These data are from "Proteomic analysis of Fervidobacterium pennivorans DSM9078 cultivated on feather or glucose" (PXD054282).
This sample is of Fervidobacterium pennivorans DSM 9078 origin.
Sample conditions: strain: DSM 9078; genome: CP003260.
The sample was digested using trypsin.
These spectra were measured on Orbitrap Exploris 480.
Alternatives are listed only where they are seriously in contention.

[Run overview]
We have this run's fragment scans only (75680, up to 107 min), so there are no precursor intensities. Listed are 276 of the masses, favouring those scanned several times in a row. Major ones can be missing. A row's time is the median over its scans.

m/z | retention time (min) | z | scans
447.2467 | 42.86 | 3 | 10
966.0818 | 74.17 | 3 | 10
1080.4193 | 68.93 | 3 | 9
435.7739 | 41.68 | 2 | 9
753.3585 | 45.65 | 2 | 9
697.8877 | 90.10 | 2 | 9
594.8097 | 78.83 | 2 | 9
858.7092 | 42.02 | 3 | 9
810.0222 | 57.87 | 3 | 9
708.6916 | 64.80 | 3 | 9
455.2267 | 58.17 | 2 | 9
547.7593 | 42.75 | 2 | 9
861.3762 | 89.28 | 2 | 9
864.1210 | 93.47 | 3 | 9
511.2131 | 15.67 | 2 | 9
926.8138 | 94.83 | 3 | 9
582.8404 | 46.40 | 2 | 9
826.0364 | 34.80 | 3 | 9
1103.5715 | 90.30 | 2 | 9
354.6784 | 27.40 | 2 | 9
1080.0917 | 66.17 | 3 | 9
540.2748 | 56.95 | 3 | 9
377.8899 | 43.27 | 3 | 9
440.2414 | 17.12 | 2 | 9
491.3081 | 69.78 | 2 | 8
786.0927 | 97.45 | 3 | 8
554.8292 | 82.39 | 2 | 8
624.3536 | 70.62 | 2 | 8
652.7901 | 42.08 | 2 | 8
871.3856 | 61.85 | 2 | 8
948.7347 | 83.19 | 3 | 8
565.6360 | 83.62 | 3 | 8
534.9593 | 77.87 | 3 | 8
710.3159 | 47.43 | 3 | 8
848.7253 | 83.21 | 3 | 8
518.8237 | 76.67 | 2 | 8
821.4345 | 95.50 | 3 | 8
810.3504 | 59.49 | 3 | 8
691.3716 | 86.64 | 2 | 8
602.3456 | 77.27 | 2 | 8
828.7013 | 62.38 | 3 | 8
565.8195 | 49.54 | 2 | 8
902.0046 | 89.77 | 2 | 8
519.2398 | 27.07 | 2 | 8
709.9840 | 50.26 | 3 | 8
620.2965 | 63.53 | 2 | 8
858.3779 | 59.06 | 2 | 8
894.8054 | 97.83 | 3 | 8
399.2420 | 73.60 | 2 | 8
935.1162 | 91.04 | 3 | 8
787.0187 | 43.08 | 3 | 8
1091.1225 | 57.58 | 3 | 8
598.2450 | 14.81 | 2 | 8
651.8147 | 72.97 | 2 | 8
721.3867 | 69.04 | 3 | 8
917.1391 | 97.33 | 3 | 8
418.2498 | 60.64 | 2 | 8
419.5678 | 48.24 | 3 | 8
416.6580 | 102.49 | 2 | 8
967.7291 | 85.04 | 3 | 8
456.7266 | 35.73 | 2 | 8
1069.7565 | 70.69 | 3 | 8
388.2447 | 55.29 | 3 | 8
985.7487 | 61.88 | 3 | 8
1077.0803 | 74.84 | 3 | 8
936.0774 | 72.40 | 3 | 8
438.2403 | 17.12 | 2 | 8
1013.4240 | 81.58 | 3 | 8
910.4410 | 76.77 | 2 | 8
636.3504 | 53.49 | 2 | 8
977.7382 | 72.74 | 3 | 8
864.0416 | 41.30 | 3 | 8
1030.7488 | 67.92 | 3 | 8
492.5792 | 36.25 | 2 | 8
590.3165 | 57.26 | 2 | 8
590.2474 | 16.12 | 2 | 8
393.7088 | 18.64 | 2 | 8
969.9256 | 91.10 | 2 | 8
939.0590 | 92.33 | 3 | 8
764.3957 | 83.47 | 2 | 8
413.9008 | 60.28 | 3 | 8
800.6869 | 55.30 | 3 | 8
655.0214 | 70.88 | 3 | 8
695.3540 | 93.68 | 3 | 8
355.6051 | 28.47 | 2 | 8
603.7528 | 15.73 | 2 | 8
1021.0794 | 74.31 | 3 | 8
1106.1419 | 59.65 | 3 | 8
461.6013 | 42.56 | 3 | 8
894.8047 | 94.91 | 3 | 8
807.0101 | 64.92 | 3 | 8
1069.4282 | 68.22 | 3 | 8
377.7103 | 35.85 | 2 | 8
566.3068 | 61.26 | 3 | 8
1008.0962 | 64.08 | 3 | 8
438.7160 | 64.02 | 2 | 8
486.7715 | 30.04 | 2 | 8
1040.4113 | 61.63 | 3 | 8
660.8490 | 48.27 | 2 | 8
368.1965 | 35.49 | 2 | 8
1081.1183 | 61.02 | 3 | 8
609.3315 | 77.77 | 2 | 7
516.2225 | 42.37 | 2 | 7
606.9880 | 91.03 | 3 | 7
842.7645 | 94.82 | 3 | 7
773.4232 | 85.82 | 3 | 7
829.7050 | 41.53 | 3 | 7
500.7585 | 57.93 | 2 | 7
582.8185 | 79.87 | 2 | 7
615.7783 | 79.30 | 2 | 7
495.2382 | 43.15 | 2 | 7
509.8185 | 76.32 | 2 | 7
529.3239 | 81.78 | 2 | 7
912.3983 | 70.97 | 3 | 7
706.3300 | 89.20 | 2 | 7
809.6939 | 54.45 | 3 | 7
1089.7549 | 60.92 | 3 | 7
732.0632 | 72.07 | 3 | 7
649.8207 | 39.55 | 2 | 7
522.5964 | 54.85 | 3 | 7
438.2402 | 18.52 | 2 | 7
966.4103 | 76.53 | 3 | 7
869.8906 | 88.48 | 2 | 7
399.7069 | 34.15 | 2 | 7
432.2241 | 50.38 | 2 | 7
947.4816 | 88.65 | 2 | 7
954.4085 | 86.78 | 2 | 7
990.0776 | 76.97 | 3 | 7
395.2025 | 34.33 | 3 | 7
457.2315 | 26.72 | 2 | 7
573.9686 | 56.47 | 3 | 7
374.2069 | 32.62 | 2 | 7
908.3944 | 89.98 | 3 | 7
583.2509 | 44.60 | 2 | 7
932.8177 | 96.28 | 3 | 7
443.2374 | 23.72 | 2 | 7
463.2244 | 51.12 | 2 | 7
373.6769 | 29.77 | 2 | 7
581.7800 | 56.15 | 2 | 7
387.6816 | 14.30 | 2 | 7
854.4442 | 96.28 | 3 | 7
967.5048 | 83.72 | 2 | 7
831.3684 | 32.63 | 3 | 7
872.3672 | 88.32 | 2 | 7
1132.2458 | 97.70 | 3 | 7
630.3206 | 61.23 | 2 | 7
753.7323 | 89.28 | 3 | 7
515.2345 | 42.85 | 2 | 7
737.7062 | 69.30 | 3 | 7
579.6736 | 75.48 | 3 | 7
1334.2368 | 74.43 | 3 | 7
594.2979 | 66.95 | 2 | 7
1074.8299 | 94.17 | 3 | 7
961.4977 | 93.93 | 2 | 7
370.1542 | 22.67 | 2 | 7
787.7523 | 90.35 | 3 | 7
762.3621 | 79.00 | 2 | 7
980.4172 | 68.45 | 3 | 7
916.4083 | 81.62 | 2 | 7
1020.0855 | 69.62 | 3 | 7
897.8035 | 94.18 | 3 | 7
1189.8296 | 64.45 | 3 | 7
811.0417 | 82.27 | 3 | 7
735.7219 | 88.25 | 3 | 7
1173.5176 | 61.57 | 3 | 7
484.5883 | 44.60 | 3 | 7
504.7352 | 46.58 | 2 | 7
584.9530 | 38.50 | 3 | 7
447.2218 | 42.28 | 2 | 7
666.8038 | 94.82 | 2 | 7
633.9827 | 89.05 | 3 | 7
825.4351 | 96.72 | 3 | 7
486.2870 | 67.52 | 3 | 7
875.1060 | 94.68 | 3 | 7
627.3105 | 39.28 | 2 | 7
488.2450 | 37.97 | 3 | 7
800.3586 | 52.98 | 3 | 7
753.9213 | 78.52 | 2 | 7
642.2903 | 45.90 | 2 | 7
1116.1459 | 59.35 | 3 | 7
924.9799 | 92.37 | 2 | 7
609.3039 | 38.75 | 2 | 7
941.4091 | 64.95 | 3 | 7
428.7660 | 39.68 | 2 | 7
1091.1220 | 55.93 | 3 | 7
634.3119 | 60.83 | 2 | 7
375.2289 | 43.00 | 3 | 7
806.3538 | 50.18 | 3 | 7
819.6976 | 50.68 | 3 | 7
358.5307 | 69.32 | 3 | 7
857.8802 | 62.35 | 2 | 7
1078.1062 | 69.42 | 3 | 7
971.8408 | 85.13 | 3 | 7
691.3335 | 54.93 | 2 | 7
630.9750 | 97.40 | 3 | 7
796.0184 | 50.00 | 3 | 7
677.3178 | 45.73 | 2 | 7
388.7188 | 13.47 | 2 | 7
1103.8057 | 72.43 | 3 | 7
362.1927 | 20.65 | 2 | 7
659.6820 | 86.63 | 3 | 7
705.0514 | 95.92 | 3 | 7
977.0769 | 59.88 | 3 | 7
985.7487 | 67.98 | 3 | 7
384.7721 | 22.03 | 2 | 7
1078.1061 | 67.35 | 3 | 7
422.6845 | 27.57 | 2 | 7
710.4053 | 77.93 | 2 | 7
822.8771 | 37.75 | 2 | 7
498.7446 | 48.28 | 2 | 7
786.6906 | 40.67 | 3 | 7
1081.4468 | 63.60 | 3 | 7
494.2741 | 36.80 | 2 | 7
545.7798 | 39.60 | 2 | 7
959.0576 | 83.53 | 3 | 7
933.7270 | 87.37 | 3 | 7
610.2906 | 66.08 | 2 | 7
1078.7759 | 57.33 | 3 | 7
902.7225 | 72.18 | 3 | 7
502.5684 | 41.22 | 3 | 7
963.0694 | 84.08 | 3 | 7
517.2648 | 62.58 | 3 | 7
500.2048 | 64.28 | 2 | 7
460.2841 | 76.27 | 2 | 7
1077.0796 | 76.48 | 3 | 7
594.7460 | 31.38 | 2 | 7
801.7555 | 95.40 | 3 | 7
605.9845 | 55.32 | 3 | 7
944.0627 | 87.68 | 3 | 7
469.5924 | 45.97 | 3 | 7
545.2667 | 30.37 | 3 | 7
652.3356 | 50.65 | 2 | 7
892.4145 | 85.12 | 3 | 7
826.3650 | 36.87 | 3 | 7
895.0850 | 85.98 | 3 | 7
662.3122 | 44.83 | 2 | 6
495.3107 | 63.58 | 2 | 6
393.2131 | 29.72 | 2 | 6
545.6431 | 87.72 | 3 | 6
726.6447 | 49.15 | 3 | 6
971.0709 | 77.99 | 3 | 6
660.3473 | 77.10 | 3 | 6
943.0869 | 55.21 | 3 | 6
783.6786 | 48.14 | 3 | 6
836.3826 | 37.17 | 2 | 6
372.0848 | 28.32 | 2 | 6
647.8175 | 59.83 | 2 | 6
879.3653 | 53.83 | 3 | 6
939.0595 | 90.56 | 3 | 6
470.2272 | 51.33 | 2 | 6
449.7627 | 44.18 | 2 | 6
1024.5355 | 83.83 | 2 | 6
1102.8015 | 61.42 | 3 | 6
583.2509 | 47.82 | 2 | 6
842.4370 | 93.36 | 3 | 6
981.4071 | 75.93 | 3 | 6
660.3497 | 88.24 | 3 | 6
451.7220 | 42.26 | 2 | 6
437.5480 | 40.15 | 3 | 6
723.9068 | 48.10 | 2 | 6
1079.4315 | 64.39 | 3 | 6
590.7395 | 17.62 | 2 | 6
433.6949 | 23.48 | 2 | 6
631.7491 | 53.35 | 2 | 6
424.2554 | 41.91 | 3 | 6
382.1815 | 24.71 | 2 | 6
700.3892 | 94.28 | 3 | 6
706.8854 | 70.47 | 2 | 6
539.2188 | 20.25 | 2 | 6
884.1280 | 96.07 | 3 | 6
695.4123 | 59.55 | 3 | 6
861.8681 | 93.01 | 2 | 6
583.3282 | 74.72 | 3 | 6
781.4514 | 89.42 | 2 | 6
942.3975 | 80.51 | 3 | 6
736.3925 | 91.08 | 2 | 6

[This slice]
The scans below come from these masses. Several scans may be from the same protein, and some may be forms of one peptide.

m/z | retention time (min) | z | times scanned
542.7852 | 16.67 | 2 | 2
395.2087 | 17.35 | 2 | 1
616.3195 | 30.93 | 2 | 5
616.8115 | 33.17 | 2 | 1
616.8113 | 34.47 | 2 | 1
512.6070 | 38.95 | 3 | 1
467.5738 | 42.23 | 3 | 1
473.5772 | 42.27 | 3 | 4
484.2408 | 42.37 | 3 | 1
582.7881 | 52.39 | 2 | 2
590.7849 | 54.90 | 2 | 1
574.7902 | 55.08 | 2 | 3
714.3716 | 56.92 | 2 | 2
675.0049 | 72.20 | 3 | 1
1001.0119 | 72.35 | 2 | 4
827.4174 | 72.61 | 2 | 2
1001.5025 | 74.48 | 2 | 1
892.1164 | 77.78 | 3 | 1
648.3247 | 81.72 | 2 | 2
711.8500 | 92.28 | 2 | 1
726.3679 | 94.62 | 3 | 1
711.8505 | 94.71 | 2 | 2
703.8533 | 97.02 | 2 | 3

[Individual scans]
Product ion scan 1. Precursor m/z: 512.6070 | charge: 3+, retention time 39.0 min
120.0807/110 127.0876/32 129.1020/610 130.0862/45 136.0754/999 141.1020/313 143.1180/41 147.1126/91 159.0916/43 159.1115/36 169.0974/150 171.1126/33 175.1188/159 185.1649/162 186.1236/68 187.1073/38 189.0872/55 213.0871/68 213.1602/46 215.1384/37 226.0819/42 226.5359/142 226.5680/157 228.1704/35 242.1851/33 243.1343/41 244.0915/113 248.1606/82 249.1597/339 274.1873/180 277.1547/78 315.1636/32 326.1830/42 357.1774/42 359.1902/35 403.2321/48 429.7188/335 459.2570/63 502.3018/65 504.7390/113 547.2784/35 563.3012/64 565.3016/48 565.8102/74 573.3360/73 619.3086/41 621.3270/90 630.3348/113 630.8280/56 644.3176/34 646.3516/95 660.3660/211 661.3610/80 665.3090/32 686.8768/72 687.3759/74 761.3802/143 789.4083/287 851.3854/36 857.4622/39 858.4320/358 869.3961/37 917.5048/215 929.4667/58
Annotated peaks: y1 175.1188, y2 274.1873, y3 403.2321, y4 502.3018, y5 573.3360, y6 660.3660, y7 789.4083, y8 917.5048, y8²⁺ 459.2570, y10²⁺ 565.8102, y11²⁺ 630.3348, y12²⁺ 686.8768, b2 277.1547, b5 619.3086, y11-H2O²⁺ 621.3270, b7-H2O 858.4320, b7-H2O²⁺ 429.7188, a2 249.1597, AV-CO internal 143.1180, AV internal 171.1126, LE-CO internal 215.1384, EN-H2O internal 226.0819, VK internal 228.1704, LE internal 243.1343, EN internal 244.0915, LEN internal 357.1774, imm. Y 136.0754, y12²⁺ iso1 687.3759
Match: YLENVKESAVEVR, 0.99

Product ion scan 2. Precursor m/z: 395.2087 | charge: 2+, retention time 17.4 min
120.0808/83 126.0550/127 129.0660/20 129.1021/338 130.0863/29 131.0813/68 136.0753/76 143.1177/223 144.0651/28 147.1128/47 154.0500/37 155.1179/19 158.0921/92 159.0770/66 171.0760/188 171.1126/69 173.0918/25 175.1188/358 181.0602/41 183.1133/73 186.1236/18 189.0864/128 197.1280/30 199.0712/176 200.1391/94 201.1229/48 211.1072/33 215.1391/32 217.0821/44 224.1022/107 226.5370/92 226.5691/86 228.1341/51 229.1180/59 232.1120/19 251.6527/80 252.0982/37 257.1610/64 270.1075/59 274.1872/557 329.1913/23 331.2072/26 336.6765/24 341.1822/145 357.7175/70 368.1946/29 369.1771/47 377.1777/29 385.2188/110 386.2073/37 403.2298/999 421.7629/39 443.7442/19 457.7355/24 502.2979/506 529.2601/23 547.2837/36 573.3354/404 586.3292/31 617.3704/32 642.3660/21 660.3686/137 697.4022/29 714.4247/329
Relative to scan 1, this peptide measures about 746.40 Da lighter. Recurring here: scan 1's y1, y2, y3, y4, y5 and y6.
Annotated peaks: y1 175.1188, y2 274.1872, y3 403.2298, y4 502.2979, y4²⁺ 251.6527, y5 573.3354, y6 660.3686, b2 217.0821, y1-NH3 158.0921, y2-NH3 257.1610, y3-H2O 385.2188, b2-H2O 199.0712, b3-H2O 270.1075, b4-H2O 369.1771, a2 189.0864, parent-H2O²⁺ 386.2073, SA-CO internal 131.0813, AV-CO internal 143.1177, SA internal 159.0770, AV internal 171.1126, VE-CO internal 201.1229, VE-H2O internal 211.1072, VE internal 229.1180
Match: ESAVEVR, 0.99

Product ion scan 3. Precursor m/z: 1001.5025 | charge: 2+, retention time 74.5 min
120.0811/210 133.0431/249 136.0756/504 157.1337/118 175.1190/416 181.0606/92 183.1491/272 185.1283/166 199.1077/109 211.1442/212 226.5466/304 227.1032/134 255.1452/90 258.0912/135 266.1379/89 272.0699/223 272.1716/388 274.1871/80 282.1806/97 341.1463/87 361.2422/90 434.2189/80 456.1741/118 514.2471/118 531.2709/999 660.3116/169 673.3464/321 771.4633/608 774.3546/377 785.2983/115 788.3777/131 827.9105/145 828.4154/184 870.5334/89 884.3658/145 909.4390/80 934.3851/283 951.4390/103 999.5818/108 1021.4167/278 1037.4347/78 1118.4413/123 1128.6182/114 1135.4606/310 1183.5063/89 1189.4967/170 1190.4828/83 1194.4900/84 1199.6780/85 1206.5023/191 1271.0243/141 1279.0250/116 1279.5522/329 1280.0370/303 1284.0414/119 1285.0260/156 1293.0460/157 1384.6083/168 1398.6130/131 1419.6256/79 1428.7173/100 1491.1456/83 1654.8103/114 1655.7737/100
Annotated peaks: y3 361.2422, y7 771.4633, y8 870.5334, y9 999.5818, y10 1128.6182, y13 1428.7173, y15 1654.8103, y15²⁺ 827.9105, y16²⁺ 909.4390, b2 185.1283, a2 157.1337, imm. Y 136.0756, y15²⁺ iso1 828.4154
Match: AIYPENDAQ(+0.98)EVPVDVTLK, 0.85; alternatively AIYPEN(+0.98)DAQEVPVDVTLK, 0.05

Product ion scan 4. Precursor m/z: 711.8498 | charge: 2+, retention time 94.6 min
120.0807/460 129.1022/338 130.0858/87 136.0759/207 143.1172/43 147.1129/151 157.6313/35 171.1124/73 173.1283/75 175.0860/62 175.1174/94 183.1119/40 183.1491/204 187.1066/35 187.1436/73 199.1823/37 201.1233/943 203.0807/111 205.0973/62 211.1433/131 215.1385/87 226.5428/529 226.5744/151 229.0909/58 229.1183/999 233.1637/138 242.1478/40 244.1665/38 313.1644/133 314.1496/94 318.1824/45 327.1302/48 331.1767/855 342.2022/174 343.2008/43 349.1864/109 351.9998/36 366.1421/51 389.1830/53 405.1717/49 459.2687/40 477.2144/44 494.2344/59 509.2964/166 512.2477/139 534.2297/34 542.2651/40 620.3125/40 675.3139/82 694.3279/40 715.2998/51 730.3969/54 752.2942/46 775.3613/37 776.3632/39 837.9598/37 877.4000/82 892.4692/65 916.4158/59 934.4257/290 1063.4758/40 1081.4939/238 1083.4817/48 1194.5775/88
Annotated peaks: y1 147.1129, y2 349.1864, y3 512.2477, y4 675.3139, y5 776.3632, y6 877.4000, y7 934.4257, y8 1081.4939, y9 1194.5775, b2 229.1183, b3 342.2022, y1-H2O 129.1022, y1-NH3 130.0858, y2-H2O 331.1767, y7-H2O 916.4158, y8-H2O 1063.4758, a2 201.1233, FG internal 205.0973, LFG internal 318.1824, YW(+15.99) internal 366.1421, imm. F 120.0807, imm. Y 136.0759
Match: DLLFGTTYYW(+15.99)K, 0.90

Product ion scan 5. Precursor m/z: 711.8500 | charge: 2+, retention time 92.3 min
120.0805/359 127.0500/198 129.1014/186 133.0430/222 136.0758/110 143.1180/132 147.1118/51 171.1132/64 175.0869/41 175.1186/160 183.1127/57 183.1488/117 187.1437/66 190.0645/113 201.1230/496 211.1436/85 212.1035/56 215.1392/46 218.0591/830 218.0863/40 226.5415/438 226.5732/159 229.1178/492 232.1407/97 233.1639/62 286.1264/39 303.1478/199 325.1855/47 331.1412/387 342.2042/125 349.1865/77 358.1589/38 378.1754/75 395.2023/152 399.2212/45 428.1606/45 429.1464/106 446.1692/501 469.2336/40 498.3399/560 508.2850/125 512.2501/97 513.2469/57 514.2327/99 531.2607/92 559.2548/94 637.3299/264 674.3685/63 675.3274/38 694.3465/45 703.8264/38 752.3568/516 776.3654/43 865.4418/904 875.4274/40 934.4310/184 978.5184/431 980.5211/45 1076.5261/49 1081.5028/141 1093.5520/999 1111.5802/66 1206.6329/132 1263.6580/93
Same precursor as scan 4, but 2 min earlier. Shared peaks include scan 4's b2, b3, y1, y2, y3, y5, y7 and y8.
Annotated peaks: y1 147.1118, y2 349.1865, y3 512.2501, y5 776.3654, y7 934.4310, y8 1081.5028, b2 229.1178, b3 342.2042, y1-H2O 129.1014, a2 201.1230, imm. F 120.0805, imm. Y 136.0758
Match: DLLFGTTYYW(+15.99)K, 0.75

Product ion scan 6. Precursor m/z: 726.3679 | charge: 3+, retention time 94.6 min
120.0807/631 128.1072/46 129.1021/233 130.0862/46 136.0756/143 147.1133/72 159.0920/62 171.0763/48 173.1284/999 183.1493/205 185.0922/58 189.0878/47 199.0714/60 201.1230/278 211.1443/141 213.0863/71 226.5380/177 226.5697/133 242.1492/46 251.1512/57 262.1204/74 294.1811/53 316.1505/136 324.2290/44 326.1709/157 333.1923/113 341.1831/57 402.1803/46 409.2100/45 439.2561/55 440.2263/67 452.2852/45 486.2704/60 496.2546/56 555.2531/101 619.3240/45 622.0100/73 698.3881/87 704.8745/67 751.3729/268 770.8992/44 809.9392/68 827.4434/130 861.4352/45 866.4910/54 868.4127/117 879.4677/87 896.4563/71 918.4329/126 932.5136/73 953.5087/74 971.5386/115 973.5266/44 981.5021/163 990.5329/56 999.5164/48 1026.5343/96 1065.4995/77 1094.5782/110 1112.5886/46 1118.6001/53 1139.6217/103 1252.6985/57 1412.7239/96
Annotated peaks: y1 147.1133, y2 333.1923, y3 496.2546, y7 918.4329, y8 1065.4995, b9 999.5164, b10 1112.5886, y1-H2O 129.1021, y1-NH3 130.0862, b2-H2O 199.0714, b8-H2O 868.4127, b9-H2O 981.5021, b10-H2O 1094.5782, b14-NH3²⁺ 751.3729, a2 189.0878, imm. F 120.0807, imm. Y 136.0756, imm. W 159.0920
Match: ESAVEVRDLLFGTTYYWK, 0.90

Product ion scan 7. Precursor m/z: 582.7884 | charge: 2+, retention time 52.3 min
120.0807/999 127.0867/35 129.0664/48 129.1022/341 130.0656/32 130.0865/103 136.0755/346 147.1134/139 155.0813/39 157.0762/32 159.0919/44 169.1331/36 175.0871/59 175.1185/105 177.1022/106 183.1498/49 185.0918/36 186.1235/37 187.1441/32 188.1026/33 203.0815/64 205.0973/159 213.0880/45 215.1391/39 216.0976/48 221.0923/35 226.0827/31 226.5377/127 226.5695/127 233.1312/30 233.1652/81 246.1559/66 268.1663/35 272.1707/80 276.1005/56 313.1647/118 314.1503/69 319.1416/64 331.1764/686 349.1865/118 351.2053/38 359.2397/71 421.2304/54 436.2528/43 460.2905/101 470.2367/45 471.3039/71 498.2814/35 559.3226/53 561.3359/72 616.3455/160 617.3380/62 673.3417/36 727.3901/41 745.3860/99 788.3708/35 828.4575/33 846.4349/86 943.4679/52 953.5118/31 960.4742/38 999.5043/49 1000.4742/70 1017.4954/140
Annotated peaks: y1 147.1134, y2 349.1865, y4 559.3226, y5 616.3455, y6 745.3860, y7 846.4349, y8 960.4742, y9 1017.4954, b2 205.0973, b3 319.1416, y1-H2O 129.1022, y1-NH3 130.0865, y2-H2O 331.1764, y9-NH3 1000.4742, a2 177.1022, GP-CO internal 127.0867, GP internal 155.0813, NT-CO internal 188.1026, NT internal 216.0976, GPI internal 268.1663, GPIW(+15.99) internal 470.2367, imm. F 120.0807, imm. W 159.0919
Match: FGNTEGPIW(+15.99)K, 0.75

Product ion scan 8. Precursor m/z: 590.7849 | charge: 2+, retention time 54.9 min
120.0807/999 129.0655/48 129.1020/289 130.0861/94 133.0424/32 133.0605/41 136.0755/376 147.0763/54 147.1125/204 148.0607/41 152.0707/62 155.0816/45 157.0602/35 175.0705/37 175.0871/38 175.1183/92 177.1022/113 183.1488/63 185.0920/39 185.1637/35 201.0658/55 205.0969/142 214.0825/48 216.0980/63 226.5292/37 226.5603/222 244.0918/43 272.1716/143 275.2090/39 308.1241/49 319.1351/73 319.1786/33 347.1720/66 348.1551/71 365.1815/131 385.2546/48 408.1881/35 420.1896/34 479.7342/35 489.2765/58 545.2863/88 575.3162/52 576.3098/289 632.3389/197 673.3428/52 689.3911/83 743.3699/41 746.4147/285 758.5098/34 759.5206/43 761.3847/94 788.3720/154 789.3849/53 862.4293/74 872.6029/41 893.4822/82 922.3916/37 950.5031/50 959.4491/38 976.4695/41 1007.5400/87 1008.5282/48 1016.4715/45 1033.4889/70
Annotated peaks: y1 147.1125, y2 365.1815, y4 575.3162, y5 632.3389, y6 761.3847, y7 862.4293, y8 976.4695, y9 1033.4889, b2 205.0969, b3 319.1351, b4 420.1896, y1-H2O 129.1020, y1-NH3 130.0861, y2-H2O 347.1720, y2-NH3 348.1551, y6-H2O 743.3699, y8-NH3 959.4491, y8-H2O²⁺ 479.7342, y9-NH3 1016.4715, a2 177.1022, GP internal 155.0816, NT internal 216.0980, imm. F 120.0807
Match: FGNTEGPIW(+31.99)K, 0.90

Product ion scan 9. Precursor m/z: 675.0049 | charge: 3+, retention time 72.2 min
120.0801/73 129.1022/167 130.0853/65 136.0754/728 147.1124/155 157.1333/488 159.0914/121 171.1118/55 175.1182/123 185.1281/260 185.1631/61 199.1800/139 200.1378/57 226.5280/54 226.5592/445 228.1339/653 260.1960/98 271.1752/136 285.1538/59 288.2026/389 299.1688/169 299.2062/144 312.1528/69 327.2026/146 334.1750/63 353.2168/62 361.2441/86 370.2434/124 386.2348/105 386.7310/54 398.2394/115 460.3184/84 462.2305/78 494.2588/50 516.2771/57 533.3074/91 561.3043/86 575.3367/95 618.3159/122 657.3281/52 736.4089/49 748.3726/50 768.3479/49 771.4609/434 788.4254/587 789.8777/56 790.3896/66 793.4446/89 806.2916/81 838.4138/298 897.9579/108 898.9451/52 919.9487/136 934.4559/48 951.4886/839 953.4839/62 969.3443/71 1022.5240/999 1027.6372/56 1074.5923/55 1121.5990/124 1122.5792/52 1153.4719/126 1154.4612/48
Against scan 3, the neutral mass is about 21.00 Da heavier. Recurring here: that scan's b2, y3 and y7. Moved by the same mass, divided by the ion's charge: that scan's y15²⁺ to 838.4138, y16²⁺ to 919.9487.
Annotated peaks: y1 147.1124, y2 260.1960, y3 361.2441, y4 460.3184, y5 575.3367, y7 771.4609, y7²⁺ 386.2348, y14²⁺ 789.8777, y15²⁺ 838.4138, y16²⁺ 919.9487, b2 185.1281, b10 1153.4719, y1-H2O 129.1022, y1-NH3 130.0853, a2 157.1333, PVD internal 312.1528, imm. Y 136.0754
Match: AIYPENDAQEVPVDVTLK with a sodium ion in place of a proton (+21.982 Da) (unlocalised), 0.90

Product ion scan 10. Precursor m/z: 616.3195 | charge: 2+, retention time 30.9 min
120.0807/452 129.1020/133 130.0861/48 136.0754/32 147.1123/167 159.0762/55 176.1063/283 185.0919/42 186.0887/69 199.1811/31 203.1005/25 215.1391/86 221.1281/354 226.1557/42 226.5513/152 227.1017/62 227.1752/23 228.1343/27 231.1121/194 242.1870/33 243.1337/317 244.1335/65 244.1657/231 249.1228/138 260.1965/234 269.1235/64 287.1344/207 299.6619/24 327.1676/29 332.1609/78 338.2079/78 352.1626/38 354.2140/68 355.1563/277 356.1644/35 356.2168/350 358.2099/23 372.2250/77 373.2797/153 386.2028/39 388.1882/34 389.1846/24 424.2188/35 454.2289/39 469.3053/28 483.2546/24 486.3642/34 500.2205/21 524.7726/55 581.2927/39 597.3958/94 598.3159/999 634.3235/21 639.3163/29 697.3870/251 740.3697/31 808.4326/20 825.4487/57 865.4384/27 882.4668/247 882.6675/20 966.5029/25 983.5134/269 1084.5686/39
Annotated peaks: y1 147.1123, y2 244.1657, y3 372.2250, y5 598.3159, y5²⁺ 299.6619, y6 697.3870, y7 825.4487, y8 882.4668, y9 983.5134, y10 1084.5686, b2 249.1228, b6 634.3235, y1-H2O 129.1020, y1-NH3 130.0861, y2-H2O 226.1557, y3-H2O 354.2140, y4-H2O 483.2546, y5-NH3 581.2927, y7-NH3 808.4326, y8-NH3 865.4384, y9-NH3 966.5029, b2-H2O 231.1121, b3-H2O 332.1609, b4-H2O 389.1846, a2 221.1281, TG internal 159.0762, TT-H2O internal 185.0919, GQ internal 186.0887, TT internal 203.1005, PE internal 227.1017, QV internal 228.1343, TGQ-H2O internal 269.1235, TGQ internal 287.1344, TGQV internal 386.2028, QVPE internal 454.2289, imm. F 120.0807
Match: FTTGQVPEQPK, 0.99

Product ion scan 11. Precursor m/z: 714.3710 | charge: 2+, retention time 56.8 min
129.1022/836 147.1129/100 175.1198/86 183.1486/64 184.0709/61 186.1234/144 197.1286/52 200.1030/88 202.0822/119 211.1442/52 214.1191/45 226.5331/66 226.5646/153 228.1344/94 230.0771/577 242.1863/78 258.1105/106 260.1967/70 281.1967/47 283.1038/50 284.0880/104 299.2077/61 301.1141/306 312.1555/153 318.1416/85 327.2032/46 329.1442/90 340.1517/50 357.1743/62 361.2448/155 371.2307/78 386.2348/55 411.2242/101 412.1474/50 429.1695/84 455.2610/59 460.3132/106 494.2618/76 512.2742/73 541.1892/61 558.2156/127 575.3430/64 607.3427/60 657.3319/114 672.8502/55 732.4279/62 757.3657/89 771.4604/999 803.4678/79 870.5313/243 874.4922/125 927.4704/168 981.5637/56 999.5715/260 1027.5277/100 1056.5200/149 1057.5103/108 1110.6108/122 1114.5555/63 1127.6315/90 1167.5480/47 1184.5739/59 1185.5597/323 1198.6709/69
Relative to scan 3, this peptide measures about 574.26 Da lighter. The peaks in common include that scan's y3, y7, y8 and y9.
Annotated peaks: y1 147.1129, y2 260.1967, y3 361.2448, y4 460.3132, y5 575.3430, y7 771.4604, y7²⁺ 386.2348, y8 870.5313, y9 999.5715, y10 1127.6315, y11 1198.6709, b2 230.0771, b3 301.1141, b4 429.1695, b5 558.2156, y1-H2O 129.1022, y2-H2O 242.1863, y9-H2O 981.5637, y10-NH3 1110.6108, b3-H2O 283.1038, b3-NH3 284.0880, b4-NH3 412.1474, b5-NH3 541.1892, a2 202.0822, VP internal 197.1286, AQ internal 200.1030, QE internal 258.1105, PVD internal 312.1555, AQE internal 329.1442, QEV internal 357.1743, VPVD internal 411.2242, PVDVT internal 512.2742
Match: NDAQEVPVDVTLK, 0.99

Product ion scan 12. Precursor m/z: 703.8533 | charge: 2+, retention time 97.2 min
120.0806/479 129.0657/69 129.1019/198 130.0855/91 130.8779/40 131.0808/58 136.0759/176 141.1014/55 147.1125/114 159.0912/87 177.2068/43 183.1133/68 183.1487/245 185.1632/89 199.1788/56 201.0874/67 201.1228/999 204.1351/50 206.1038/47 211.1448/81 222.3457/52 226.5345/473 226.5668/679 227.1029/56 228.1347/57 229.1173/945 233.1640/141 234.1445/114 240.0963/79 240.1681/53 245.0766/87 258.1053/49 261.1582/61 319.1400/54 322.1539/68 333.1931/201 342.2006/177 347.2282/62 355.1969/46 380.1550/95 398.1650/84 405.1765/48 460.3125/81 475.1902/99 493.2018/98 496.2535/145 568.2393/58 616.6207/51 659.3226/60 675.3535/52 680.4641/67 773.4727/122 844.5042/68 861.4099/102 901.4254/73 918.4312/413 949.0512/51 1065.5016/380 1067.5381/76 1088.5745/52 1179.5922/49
Relative to scan 4, the neutral mass is about 15.99 Da lighter. The peaks in common include scan 4's b2, b3 and y1. Shifted by that mass: scan 4's y2 to 333.1931, y3 to 496.2535, y4 to 659.3226, y6 to 861.4099, y7 to 918.4312.
Annotated peaks: y1 147.1125, y2 333.1931, y3 496.2535, y4 659.3226, y6 861.4099, y7 918.4312, y8 1065.5016, b2 229.1173, b3 342.2006, y1-H2O 129.1019, y1-NH3 130.0855, a2 201.1228, LF-CO internal 233.1640, LF internal 261.1582, imm. F 120.0806, imm. Y 136.0759, imm. W 159.0912
Match: DLLFGTTYYWK, 0.99

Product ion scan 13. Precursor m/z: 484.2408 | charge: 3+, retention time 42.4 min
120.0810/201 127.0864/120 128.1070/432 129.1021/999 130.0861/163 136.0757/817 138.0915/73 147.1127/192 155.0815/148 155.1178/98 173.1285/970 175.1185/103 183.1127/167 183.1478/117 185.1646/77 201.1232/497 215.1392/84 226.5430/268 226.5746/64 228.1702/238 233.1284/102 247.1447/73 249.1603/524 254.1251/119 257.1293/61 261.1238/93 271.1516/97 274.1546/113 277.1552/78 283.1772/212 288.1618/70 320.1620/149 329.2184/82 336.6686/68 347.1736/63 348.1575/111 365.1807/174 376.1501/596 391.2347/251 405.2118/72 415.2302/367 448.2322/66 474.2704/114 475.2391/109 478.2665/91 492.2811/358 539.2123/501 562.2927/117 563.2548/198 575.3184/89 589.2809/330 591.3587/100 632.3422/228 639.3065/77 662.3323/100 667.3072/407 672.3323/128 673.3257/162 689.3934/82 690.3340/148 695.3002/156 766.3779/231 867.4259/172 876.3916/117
Compared with scan 8, this peptide measures about 270.15 Da heavier. The peaks in common include that scan's y1, y2, y4 and y5. Moved by the same mass: that scan's b2 to 475.2391 (b4 here), b3 to 589.2809 (b5 here), b4 to 690.3340 (b6 here).
Annotated peaks: y1 147.1127, y2 365.1807, y3 478.2665, y4 575.3184, y4²⁺ 288.1618, y5 632.3422, b2 271.1516, b4 475.2391, b5 589.2809, b6 690.3340, b8 876.3916, y1-H2O 129.1021, y1-NH3 130.0861, y2-H2O 347.1736, y2-NH3 348.1575, b2-NH3 254.1251, b6-H2O 672.3323, b6-H2O²⁺ 336.6686, a6 662.3323, imm. F 120.0810
Match: NRFGNTEGPIW(+31.99)K, 0.90

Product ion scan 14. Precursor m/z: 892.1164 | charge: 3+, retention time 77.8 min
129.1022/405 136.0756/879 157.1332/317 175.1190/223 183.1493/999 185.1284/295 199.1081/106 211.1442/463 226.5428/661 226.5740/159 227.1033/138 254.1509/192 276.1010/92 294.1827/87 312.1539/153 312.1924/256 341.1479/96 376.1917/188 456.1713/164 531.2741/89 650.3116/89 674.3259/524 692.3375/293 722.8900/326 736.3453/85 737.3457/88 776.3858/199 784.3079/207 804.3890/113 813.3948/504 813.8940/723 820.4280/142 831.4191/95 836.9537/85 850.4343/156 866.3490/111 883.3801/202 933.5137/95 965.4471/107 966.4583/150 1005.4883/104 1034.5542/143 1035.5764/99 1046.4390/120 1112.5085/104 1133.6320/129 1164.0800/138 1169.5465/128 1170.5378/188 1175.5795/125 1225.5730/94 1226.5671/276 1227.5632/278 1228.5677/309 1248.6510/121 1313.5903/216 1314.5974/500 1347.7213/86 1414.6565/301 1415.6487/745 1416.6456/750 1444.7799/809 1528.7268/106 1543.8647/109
Annotated peaks: y1 175.1190, y5 692.3375, y6 820.4280, y7 933.5137, y8 1034.5542, y9 1133.6320, y10 1248.6510, y11 1347.7213, y12 1444.7799, y12²⁺ 722.8900, y13 1543.8647, y14²⁺ 836.9537, y20²⁺ 1164.0800, y20³⁺ 776.3858, b2 185.1284, y5-H2O 674.3259, a2 157.1332, PVD internal 312.1539, PEN internal 341.1479, PEND internal 456.1713, imm. Y 136.0756
Match: AIYPENDAQEVPVDVTLKW(+15.99)VSER, 0.70

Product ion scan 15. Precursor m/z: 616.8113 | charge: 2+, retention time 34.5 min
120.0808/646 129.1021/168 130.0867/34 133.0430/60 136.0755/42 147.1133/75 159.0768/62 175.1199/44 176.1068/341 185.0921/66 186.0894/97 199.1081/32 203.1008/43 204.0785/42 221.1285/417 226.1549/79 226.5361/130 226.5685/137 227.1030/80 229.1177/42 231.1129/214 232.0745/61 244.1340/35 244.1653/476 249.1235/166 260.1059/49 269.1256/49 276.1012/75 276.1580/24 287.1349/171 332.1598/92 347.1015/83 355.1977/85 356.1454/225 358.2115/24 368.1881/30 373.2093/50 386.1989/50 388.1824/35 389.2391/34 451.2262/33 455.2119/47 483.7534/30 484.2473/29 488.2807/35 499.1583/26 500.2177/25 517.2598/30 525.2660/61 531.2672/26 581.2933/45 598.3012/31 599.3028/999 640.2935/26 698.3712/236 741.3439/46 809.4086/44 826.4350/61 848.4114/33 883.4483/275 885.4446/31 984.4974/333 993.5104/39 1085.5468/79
Relative to scan 10, this peptide measures about 0.98 Da heavier. Recurring here: scan 10's b2, y1 and y2. Moved by the same mass: that scan's y3 to 373.2093, y5 to 599.3028, y6 to 698.3712, y7 to 826.4350, y8 to 883.4483.
Annotated peaks: y1 147.1133, y2 244.1653, y3 373.2093, y5 599.3028, y6 698.3712, y7 826.4350, y8 883.4483, y9 984.4974, y10 1085.5468, b2 249.1235, y1-H2O 129.1021, y1-NH3 130.0867, y2-H2O 226.1549, y3-H2O 355.1977, y5-H2O 581.2933, y7-NH3 809.4086, b2-H2O 231.1129, b3-H2O 332.1598, a2 221.1285, TG internal 159.0768, TT-H2O internal 185.0921, PE-CO internal 199.1081, TT internal 203.1008, PE internal 227.1030, TGQ-H2O internal 269.1256, TGQ internal 287.1349, PEQ(+0.98) internal 356.1454, TTGQ internal 388.1824, VPEQ(+0.98) internal 455.2119, imm. F 120.0808
Match: FTTGQVPEQ(+0.98)PK, 0.99

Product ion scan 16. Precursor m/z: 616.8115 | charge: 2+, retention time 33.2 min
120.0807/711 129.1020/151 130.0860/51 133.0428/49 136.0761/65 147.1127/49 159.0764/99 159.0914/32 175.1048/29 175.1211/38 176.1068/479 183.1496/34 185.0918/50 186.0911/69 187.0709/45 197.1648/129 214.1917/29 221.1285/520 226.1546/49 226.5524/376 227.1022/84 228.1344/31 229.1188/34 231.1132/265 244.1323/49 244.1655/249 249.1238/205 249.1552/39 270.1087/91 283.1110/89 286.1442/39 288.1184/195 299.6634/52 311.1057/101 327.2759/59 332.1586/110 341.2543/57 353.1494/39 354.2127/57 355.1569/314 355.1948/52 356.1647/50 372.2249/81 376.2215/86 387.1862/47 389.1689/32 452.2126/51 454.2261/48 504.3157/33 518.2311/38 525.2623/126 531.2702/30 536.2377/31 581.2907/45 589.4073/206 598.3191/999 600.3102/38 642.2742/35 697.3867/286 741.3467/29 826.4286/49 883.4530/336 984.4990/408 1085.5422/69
Same precursor as scan 15. A modification may sit on another residue here, which would move the fragments between the two sites. The peaks in common include that scan's b2, y1, y2, y7, y8, y9 and y10.
Annotated peaks: y1 147.1127, y2 244.1655, y3 372.2249, y5 598.3191, y5²⁺ 299.6634, y6 697.3867, y7 826.4286, y8 883.4530, y9 984.4990, y10 1085.5422, b2 249.1238, b5 536.2377, y1-H2O 129.1020, y1-NH3 130.0860, y2-H2O 226.1546, y3-H2O 354.2127, y3-NH3 355.1948, y5-NH3 581.2907, b2-H2O 231.1132, b3-H2O 332.1586, a2 221.1285, TG internal 159.0764, GQ(+0.98) internal 187.0709, PE internal 227.1022, Q(+0.98)V internal 229.1188, TGQ(+0.98)-H2O internal 270.1087, TGQ(+0.98) internal 288.1184, TGQ(+0.98)V internal 387.1862, TTGQ(+0.98) internal 389.1689, PEQP internal 452.2126, VPEQ internal 454.2261, imm. F 120.0807
Match: FTTGQ(+0.98)VPEQPK, 0.99

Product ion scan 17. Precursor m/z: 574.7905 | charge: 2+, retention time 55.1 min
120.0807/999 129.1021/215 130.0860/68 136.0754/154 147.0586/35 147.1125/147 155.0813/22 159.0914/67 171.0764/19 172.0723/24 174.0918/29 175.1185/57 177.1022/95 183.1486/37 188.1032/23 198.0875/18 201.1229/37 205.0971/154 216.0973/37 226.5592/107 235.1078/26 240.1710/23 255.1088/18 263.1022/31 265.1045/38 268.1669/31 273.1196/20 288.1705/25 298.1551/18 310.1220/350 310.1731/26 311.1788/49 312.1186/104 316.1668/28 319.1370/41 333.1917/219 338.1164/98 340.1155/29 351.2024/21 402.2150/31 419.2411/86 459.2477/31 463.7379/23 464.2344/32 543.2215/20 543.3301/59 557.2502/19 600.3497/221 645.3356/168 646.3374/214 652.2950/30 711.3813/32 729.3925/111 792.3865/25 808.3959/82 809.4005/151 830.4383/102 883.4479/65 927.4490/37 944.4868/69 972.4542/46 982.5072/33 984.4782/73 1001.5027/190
Compared with scan 8, this peptide measures about 31.99 Da lighter. The peaks in common include that scan's b2, b3 and y1. Moved by the same mass: that scan's y2 to 333.1917, y4 to 543.3301, y5 to 600.3497, y6 to 729.3925, y7 to 830.4383.
Annotated peaks: y1 147.1125, y2 333.1917, y4 543.3301, y5 600.3497, y6 729.3925, y7 830.4383, y8 944.4868, y9 1001.5027, b2 205.0971, b3 319.1370, y1-H2O 129.1021, y1-NH3 130.0860, y2-NH3 316.1668, y6-H2O 711.3813, y8-NH3 927.4490, y8-H2O²⁺ 463.7379, y8-NH3²⁺ 464.2344, y9-NH3 984.4782, a2 177.1022, GP internal 155.0813, GN internal 172.0723, NT-CO internal 188.1032, NT-H2O internal 198.0875, NT internal 216.0973, GNT-H2O internal 255.1088, GPI internal 268.1669, GNT internal 273.1196, imm. F 120.0807, imm. W 159.0914
Match: FGNTEGPIWK, 0.99

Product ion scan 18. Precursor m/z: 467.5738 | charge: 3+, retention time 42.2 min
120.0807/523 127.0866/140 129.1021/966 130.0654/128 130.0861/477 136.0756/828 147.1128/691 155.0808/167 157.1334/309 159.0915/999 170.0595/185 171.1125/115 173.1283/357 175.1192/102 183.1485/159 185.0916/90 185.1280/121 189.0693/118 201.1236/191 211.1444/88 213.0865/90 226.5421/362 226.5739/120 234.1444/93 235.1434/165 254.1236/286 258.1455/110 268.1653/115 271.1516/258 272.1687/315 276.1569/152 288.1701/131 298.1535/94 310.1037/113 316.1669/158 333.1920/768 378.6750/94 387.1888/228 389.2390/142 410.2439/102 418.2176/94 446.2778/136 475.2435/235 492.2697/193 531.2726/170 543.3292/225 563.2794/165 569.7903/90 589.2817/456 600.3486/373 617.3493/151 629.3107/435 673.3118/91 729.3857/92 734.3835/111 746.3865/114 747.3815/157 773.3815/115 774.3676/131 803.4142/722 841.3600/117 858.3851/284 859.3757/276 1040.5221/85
Relative to scan 13, the neutral mass is about 50.00 Da lighter. The peaks in common include scan 13's b2, b4, b5 and y1.
Annotated peaks: y1 147.1128, y2 333.1920, y3 446.2778, y4 543.3292, y4²⁺ 272.1687, y5 600.3486, y6 729.3857, b2 271.1516, b3 418.2176, b4 475.2435, b5 589.2817, b8 858.3851, y1-H2O 129.1021, y1-NH3 130.0861, y2-NH3 316.1669, b2-NH3 254.1236, b8-NH3 841.3600, GP-CO internal 127.0866, GP internal 155.0808, PI-CO internal 183.1485, T(-18.01)E-CO internal 185.0916, PI internal 211.1444, T(-18.01)E internal 213.0865, GPI internal 268.1653, imm. F 120.0807, imm. W 159.0915
Match: NRFGNT(-18.01)EGPIWK, 0.70; alternatively NRFGNTE(-18.01)GPIWK, 0.20

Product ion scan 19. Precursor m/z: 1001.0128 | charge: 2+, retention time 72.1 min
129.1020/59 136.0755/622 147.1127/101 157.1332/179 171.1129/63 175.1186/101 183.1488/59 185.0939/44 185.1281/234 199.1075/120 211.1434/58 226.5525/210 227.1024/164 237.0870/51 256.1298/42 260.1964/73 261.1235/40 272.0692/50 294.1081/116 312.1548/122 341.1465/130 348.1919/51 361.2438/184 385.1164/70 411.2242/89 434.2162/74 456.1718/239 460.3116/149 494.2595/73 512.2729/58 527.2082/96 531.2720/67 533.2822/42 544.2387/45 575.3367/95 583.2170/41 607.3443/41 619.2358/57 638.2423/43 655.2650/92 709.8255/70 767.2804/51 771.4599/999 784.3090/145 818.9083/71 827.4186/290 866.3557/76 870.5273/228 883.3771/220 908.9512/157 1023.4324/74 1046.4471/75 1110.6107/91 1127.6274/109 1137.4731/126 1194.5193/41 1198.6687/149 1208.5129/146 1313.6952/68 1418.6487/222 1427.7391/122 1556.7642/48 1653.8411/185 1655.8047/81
Compared with scan 3, this peptide measures about 0.98 Da lighter. Recurring here: scan 3's b2, y3, y7 and y8. Shifted by that mass, divided by the ion's charge: scan 3's y10 to 1127.6274, y13 to 1427.7391, y15 to 1653.8411, y15²⁺ to 827.4186, y16²⁺ to 908.9512.
Annotated peaks: y1 147.1127, y2 260.1964, y3 361.2438, y4 460.3116, y5 575.3367, y7 771.4599, y8 870.5273, y10 1127.6274, y11 1198.6687, y12 1313.6952, y13 1427.7391, y14 1556.7642, y15 1653.8411, y15²⁺ 827.4186, y16²⁺ 908.9512, b2 185.1281, b3 348.1919, y1-H2O 129.1020, y10-NH3 1110.6107, y15-NH3²⁺ 818.9083, a2 157.1332, PE-CO internal 199.1075, PE internal 227.1024, YP internal 261.1235, PVD internal 312.1548, PEN internal 341.1465, VPVD internal 411.2242, PEND internal 456.1718, PVDVT internal 512.2729, PENDA internal 527.2082, PENDAQ internal 655.2650, imm. Y 136.0755
Match: AIYPENDAQEVPVDVTLK, 0.99

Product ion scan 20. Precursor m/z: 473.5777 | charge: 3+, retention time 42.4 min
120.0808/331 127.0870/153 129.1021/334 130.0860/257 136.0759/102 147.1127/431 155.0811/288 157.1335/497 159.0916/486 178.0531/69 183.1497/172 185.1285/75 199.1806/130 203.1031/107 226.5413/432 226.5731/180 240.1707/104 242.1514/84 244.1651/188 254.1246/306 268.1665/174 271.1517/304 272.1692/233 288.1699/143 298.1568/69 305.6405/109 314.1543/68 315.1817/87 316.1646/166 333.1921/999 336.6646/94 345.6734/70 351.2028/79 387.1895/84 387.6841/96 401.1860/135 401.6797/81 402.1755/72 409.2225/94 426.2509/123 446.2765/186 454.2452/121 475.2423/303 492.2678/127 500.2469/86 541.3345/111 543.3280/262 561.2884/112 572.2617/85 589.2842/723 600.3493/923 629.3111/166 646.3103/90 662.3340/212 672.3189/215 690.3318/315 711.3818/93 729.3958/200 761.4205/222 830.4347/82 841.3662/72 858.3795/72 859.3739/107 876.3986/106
Compared with scan 13, the neutral mass is about 31.99 Da lighter. The peaks in common include scan 13's b2, b4, b5, b6, b8 and y1. Shifted by that mass, divided by the ion's charge: scan 13's y2 to 333.1921, y3 to 446.2765, y4 to 543.3280, y4²⁺ to 272.1692, y5 to 600.3493.
Annotated peaks: y1 147.1127, y2 333.1921, y3 446.2765, y4 543.3280, y4²⁺ 272.1692, y5 600.3493, y6 729.3958, y7 830.4347, b2 271.1517, b4 475.2423, b5 589.2842, b6 690.3318, b6²⁺ 345.6734, b8 876.3986, y1-H2O 129.1021, y1-NH3 130.0860, y2-H2O 315.1817, y2-NH3 316.1646, y6-H2O 711.3818, b2-NH3 254.1246, b5-NH3 572.2617, b6-H2O 672.3189, b6-H2O²⁺ 336.6646, b7-NH3²⁺ 401.6797, b8-H2O 858.3795, b8-NH3 859.3739, a5 561.2884, a6 662.3340, GP-CO internal 127.0870, GP internal 155.0811, GPI internal 268.1665, GPIW internal 454.2452, imm. F 120.0808, imm. W 159.0916
Match: NRFGNTEGPIWK, 0.99

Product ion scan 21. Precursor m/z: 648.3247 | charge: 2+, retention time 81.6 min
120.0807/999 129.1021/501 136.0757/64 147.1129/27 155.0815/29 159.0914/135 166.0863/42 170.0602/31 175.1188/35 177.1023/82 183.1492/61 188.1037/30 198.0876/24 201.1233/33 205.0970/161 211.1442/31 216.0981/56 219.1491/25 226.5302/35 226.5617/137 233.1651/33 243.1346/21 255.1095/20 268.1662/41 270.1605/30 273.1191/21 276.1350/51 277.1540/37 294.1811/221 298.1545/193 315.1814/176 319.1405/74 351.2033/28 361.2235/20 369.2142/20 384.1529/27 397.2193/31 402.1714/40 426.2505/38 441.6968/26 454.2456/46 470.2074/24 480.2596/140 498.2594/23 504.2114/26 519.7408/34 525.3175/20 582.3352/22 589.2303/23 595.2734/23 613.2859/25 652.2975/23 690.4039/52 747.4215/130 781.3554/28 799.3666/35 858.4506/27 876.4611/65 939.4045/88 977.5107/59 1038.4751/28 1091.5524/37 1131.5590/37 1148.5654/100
Against scan 17, this peptide measures about 147.07 Da heavier. The peaks in common include that scan's b2 and b3. Moved by the same mass: scan 17's y1 to 294.1811 (y2 here), y2 to 480.2596 (y3 here), y4 to 690.4039 (y5 here), y5 to 747.4215 (y6 here), y6 to 876.4611 (y7 here).
Annotated peaks: y1 166.0863, y2 294.1811, y3 480.2596, y5 690.4039, y6 747.4215, y7 876.4611, y8 977.5107, y9 1091.5524, y10 1148.5654, b2 205.0970, b3 319.1405, y2-NH3 277.1540, y7-H2O 858.4506, b6-NH3 589.2303, b8-NH3 799.3666, a2 177.1023, GP internal 155.0815, PI-CO internal 183.1492, NT-CO internal 188.1037, NT-H2O internal 198.0876, PI internal 211.1442, NT internal 216.0981, GNT-H2O internal 255.1095, GPI internal 268.1662, GNT internal 273.1191, WK internal 315.1814, GPIW internal 454.2456, PIWK internal 525.3175, imm. F 120.0807, imm. W 159.0914
Match: FGNTEGPIWKF, 0.99

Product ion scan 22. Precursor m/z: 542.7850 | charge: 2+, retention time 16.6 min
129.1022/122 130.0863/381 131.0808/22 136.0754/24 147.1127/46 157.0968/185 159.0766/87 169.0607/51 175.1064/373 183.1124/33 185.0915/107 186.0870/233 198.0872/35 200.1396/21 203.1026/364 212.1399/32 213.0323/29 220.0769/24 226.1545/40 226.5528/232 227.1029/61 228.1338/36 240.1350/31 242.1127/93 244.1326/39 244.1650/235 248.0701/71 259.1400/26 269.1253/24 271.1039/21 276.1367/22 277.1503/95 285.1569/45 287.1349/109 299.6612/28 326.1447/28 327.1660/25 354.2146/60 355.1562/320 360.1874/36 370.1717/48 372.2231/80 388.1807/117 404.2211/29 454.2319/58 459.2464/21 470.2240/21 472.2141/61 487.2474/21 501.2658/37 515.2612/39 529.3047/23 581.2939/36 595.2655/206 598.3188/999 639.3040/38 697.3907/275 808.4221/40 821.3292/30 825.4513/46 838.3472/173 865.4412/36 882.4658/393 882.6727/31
Against scan 10, the neutral mass is about 147.07 Da lighter. Shared peaks include that scan's y1, y2, y3, y5, y5²⁺, y6, y7 and y8. Shifted by that mass: scan 10's b6 to 487.2474 (b5 here).
Annotated peaks: y1 147.1127, y2 244.1650, y3 372.2231, y4 501.2658, y5 598.3188, y5²⁺ 299.6612, y6 697.3907, y7 825.4513, y8 882.4658, b2 203.1026, b4 388.1807, b5 487.2474, y1-H2O 129.1022, y1-NH3 130.0863, y2-H2O 226.1545, y3-H2O 354.2146, y5-NH3 581.2939, y7-NH3 808.4221, y7-H2O²⁺ 404.2211, y8-NH3 865.4412, b2-H2O 185.0915, b3-H2O 242.1127, b4-H2O 370.1717, b5-NH3 470.2240, a2 175.1064, a4 360.1874, TG-CO internal 131.0808, TG internal 159.0766, GQ internal 186.0870, QV-CO internal 200.1396, PE internal 227.1029, QV internal 228.1338, TGQ-H2O internal 269.1253, GQV internal 285.1569, TGQ internal 287.1349, QVPE internal 454.2319
Match: TTGQVPEQPK, 0.99

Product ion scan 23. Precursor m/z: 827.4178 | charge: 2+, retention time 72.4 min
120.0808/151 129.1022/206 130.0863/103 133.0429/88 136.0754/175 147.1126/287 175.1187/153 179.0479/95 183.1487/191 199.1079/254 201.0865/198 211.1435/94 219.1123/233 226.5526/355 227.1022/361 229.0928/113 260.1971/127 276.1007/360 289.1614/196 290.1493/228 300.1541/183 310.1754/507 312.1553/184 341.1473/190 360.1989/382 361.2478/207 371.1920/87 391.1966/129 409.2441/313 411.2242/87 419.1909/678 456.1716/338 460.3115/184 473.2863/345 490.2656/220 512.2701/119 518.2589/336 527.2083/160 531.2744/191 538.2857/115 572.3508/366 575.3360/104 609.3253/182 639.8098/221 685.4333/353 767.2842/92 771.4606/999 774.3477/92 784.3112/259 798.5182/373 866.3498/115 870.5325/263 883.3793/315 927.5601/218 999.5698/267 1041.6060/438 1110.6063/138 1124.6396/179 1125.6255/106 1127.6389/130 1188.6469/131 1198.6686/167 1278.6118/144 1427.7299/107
Against scan 11, this peptide measures about 226.09 Da heavier. Recurring here: scan 11's y3, y4, y5, y7, y8, y9, y10 and y11. Moved by the same mass: scan 11's b2 to 456.1716 (b4 here), b3 to 527.2083 (b5 here), b5 to 784.3112 (b7 here).
Annotated peaks: y1 147.1126, y2 260.1971, y3 361.2478, y4 460.3115, y5 575.3360, y7 771.4606, y8 870.5325, y9 999.5698, y10 1127.6389, y11 1198.6686, y13 1427.7299, b2 227.1022, b3 341.1473, b4 456.1716, b5 527.2083, b7 784.3112, b8 883.3793, y1-H2O 129.1022, y1-NH3 130.0863, y10-NH3 1110.6063, b7-NH3 767.2842, b8-NH3 866.3498, a2 199.1079, PVD internal 312.1553, VPVD internal 411.2242, PVDVT internal 512.2701
Match: PENDAQEVPVDVTLK, 0.99

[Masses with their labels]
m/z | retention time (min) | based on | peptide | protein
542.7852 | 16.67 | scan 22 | TTGQVPEQPK | Fibronectin type-III domain-containing protein (H9UEF3)
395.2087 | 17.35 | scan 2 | ESAVEVR | Fibronectin type-III domain-containing protein (H9UEF3)
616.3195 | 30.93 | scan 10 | FTTGQVPEQPK | Fibronectin type-III domain-containing protein (H9UEF3)
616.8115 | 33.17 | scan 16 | FTTGQ(+0.98)VPEQPK | Fibronectin type-III domain-containing protein (H9UEF3)
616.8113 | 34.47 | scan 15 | FTTGQVPEQ(+0.98)PK | Fibronectin type-III domain-containing protein (H9UEF3)
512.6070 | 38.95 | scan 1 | YLENVKESAVEVR | Fibronectin type-III domain-containing protein (H9UEF3)
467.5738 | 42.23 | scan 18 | NRFGNT(-18.01)EGPIWK (site uncertain) | Fibronectin type-III domain-containing protein (H9UEF3)
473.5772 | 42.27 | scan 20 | NRFGNTEGPIWK | Fibronectin type-III domain-containing protein (H9UEF3)
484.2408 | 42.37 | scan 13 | NRFGNTEGPIW(+31.99)K | Fibronectin type-III domain-containing protein (H9UEF3)
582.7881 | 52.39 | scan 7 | FGNTEGPIW(+15.99)K (uncertain) | Fibronectin type-III domain-containing protein (H9UEF3), if the peptide is right
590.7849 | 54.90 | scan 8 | FGNTEGPIW(+31.99)K | Fibronectin type-III domain-containing protein (H9UEF3)
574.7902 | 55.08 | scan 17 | FGNTEGPIWK | Fibronectin type-III domain-containing protein (H9UEF3)
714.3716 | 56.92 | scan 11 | NDAQEVPVDVTLK | Fibronectin type-III domain-containing protein (H9UEF3)
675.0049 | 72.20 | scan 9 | AIYPENDAQEVPVDVTLK, carrying a sodium ion in place of a proton (+21.982 Da) at an undetermined site | Fibronectin type-III domain-containing protein (H9UEF3)
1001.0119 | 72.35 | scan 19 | AIYPENDAQEVPVDVTLK | Fibronectin type-III domain-containing protein (H9UEF3)
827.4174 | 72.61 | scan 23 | PENDAQEVPVDVTLK | Fibronectin type-III domain-containing protein (H9UEF3)
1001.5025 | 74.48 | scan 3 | AIYPENDAQ(+0.98)EVPVDVTLK (site uncertain) | Fibronectin type-III domain-containing protein (H9UEF3)
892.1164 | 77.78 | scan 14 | AIYPENDAQEVPVDVTLKW(+15.99)VSER (uncertain) | Fibronectin type-III domain-containing protein (H9UEF3), if the peptide is right
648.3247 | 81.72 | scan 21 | FGNTEGPIWKF | Fibronectin type-III domain-containing protein (H9UEF3)
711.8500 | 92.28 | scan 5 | DLLFGTTYYW(+15.99)K (uncertain) | Fibronectin type-III domain-containing protein (H9UEF3), if the peptide is right
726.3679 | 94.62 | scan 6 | ESAVEVRDLLFGTTYYWK | Fibronectin type-III domain-containing protein (H9UEF3)
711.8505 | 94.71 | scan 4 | DLLFGTTYYW(+15.99)K | Fibronectin type-III domain-containing protein (H9UEF3)
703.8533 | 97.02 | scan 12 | DLLFGTTYYWK | Fibronectin type-III domain-containing protein (H9UEF3)

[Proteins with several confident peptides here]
- Scans 1, 2, 3, 4, 6, 8, 9, 10, 11, 12, 13, 15, 16, 17, 18, 19, 20, 21, 22 and 23: 12 peptides of Fibronectin type-III domain-containing protein (Ferpe_1845, H9UEF3). These scans cover residues 601-624 and 629-669 of its 1131 residues. Scans 5, 7 and 14 may belong here too.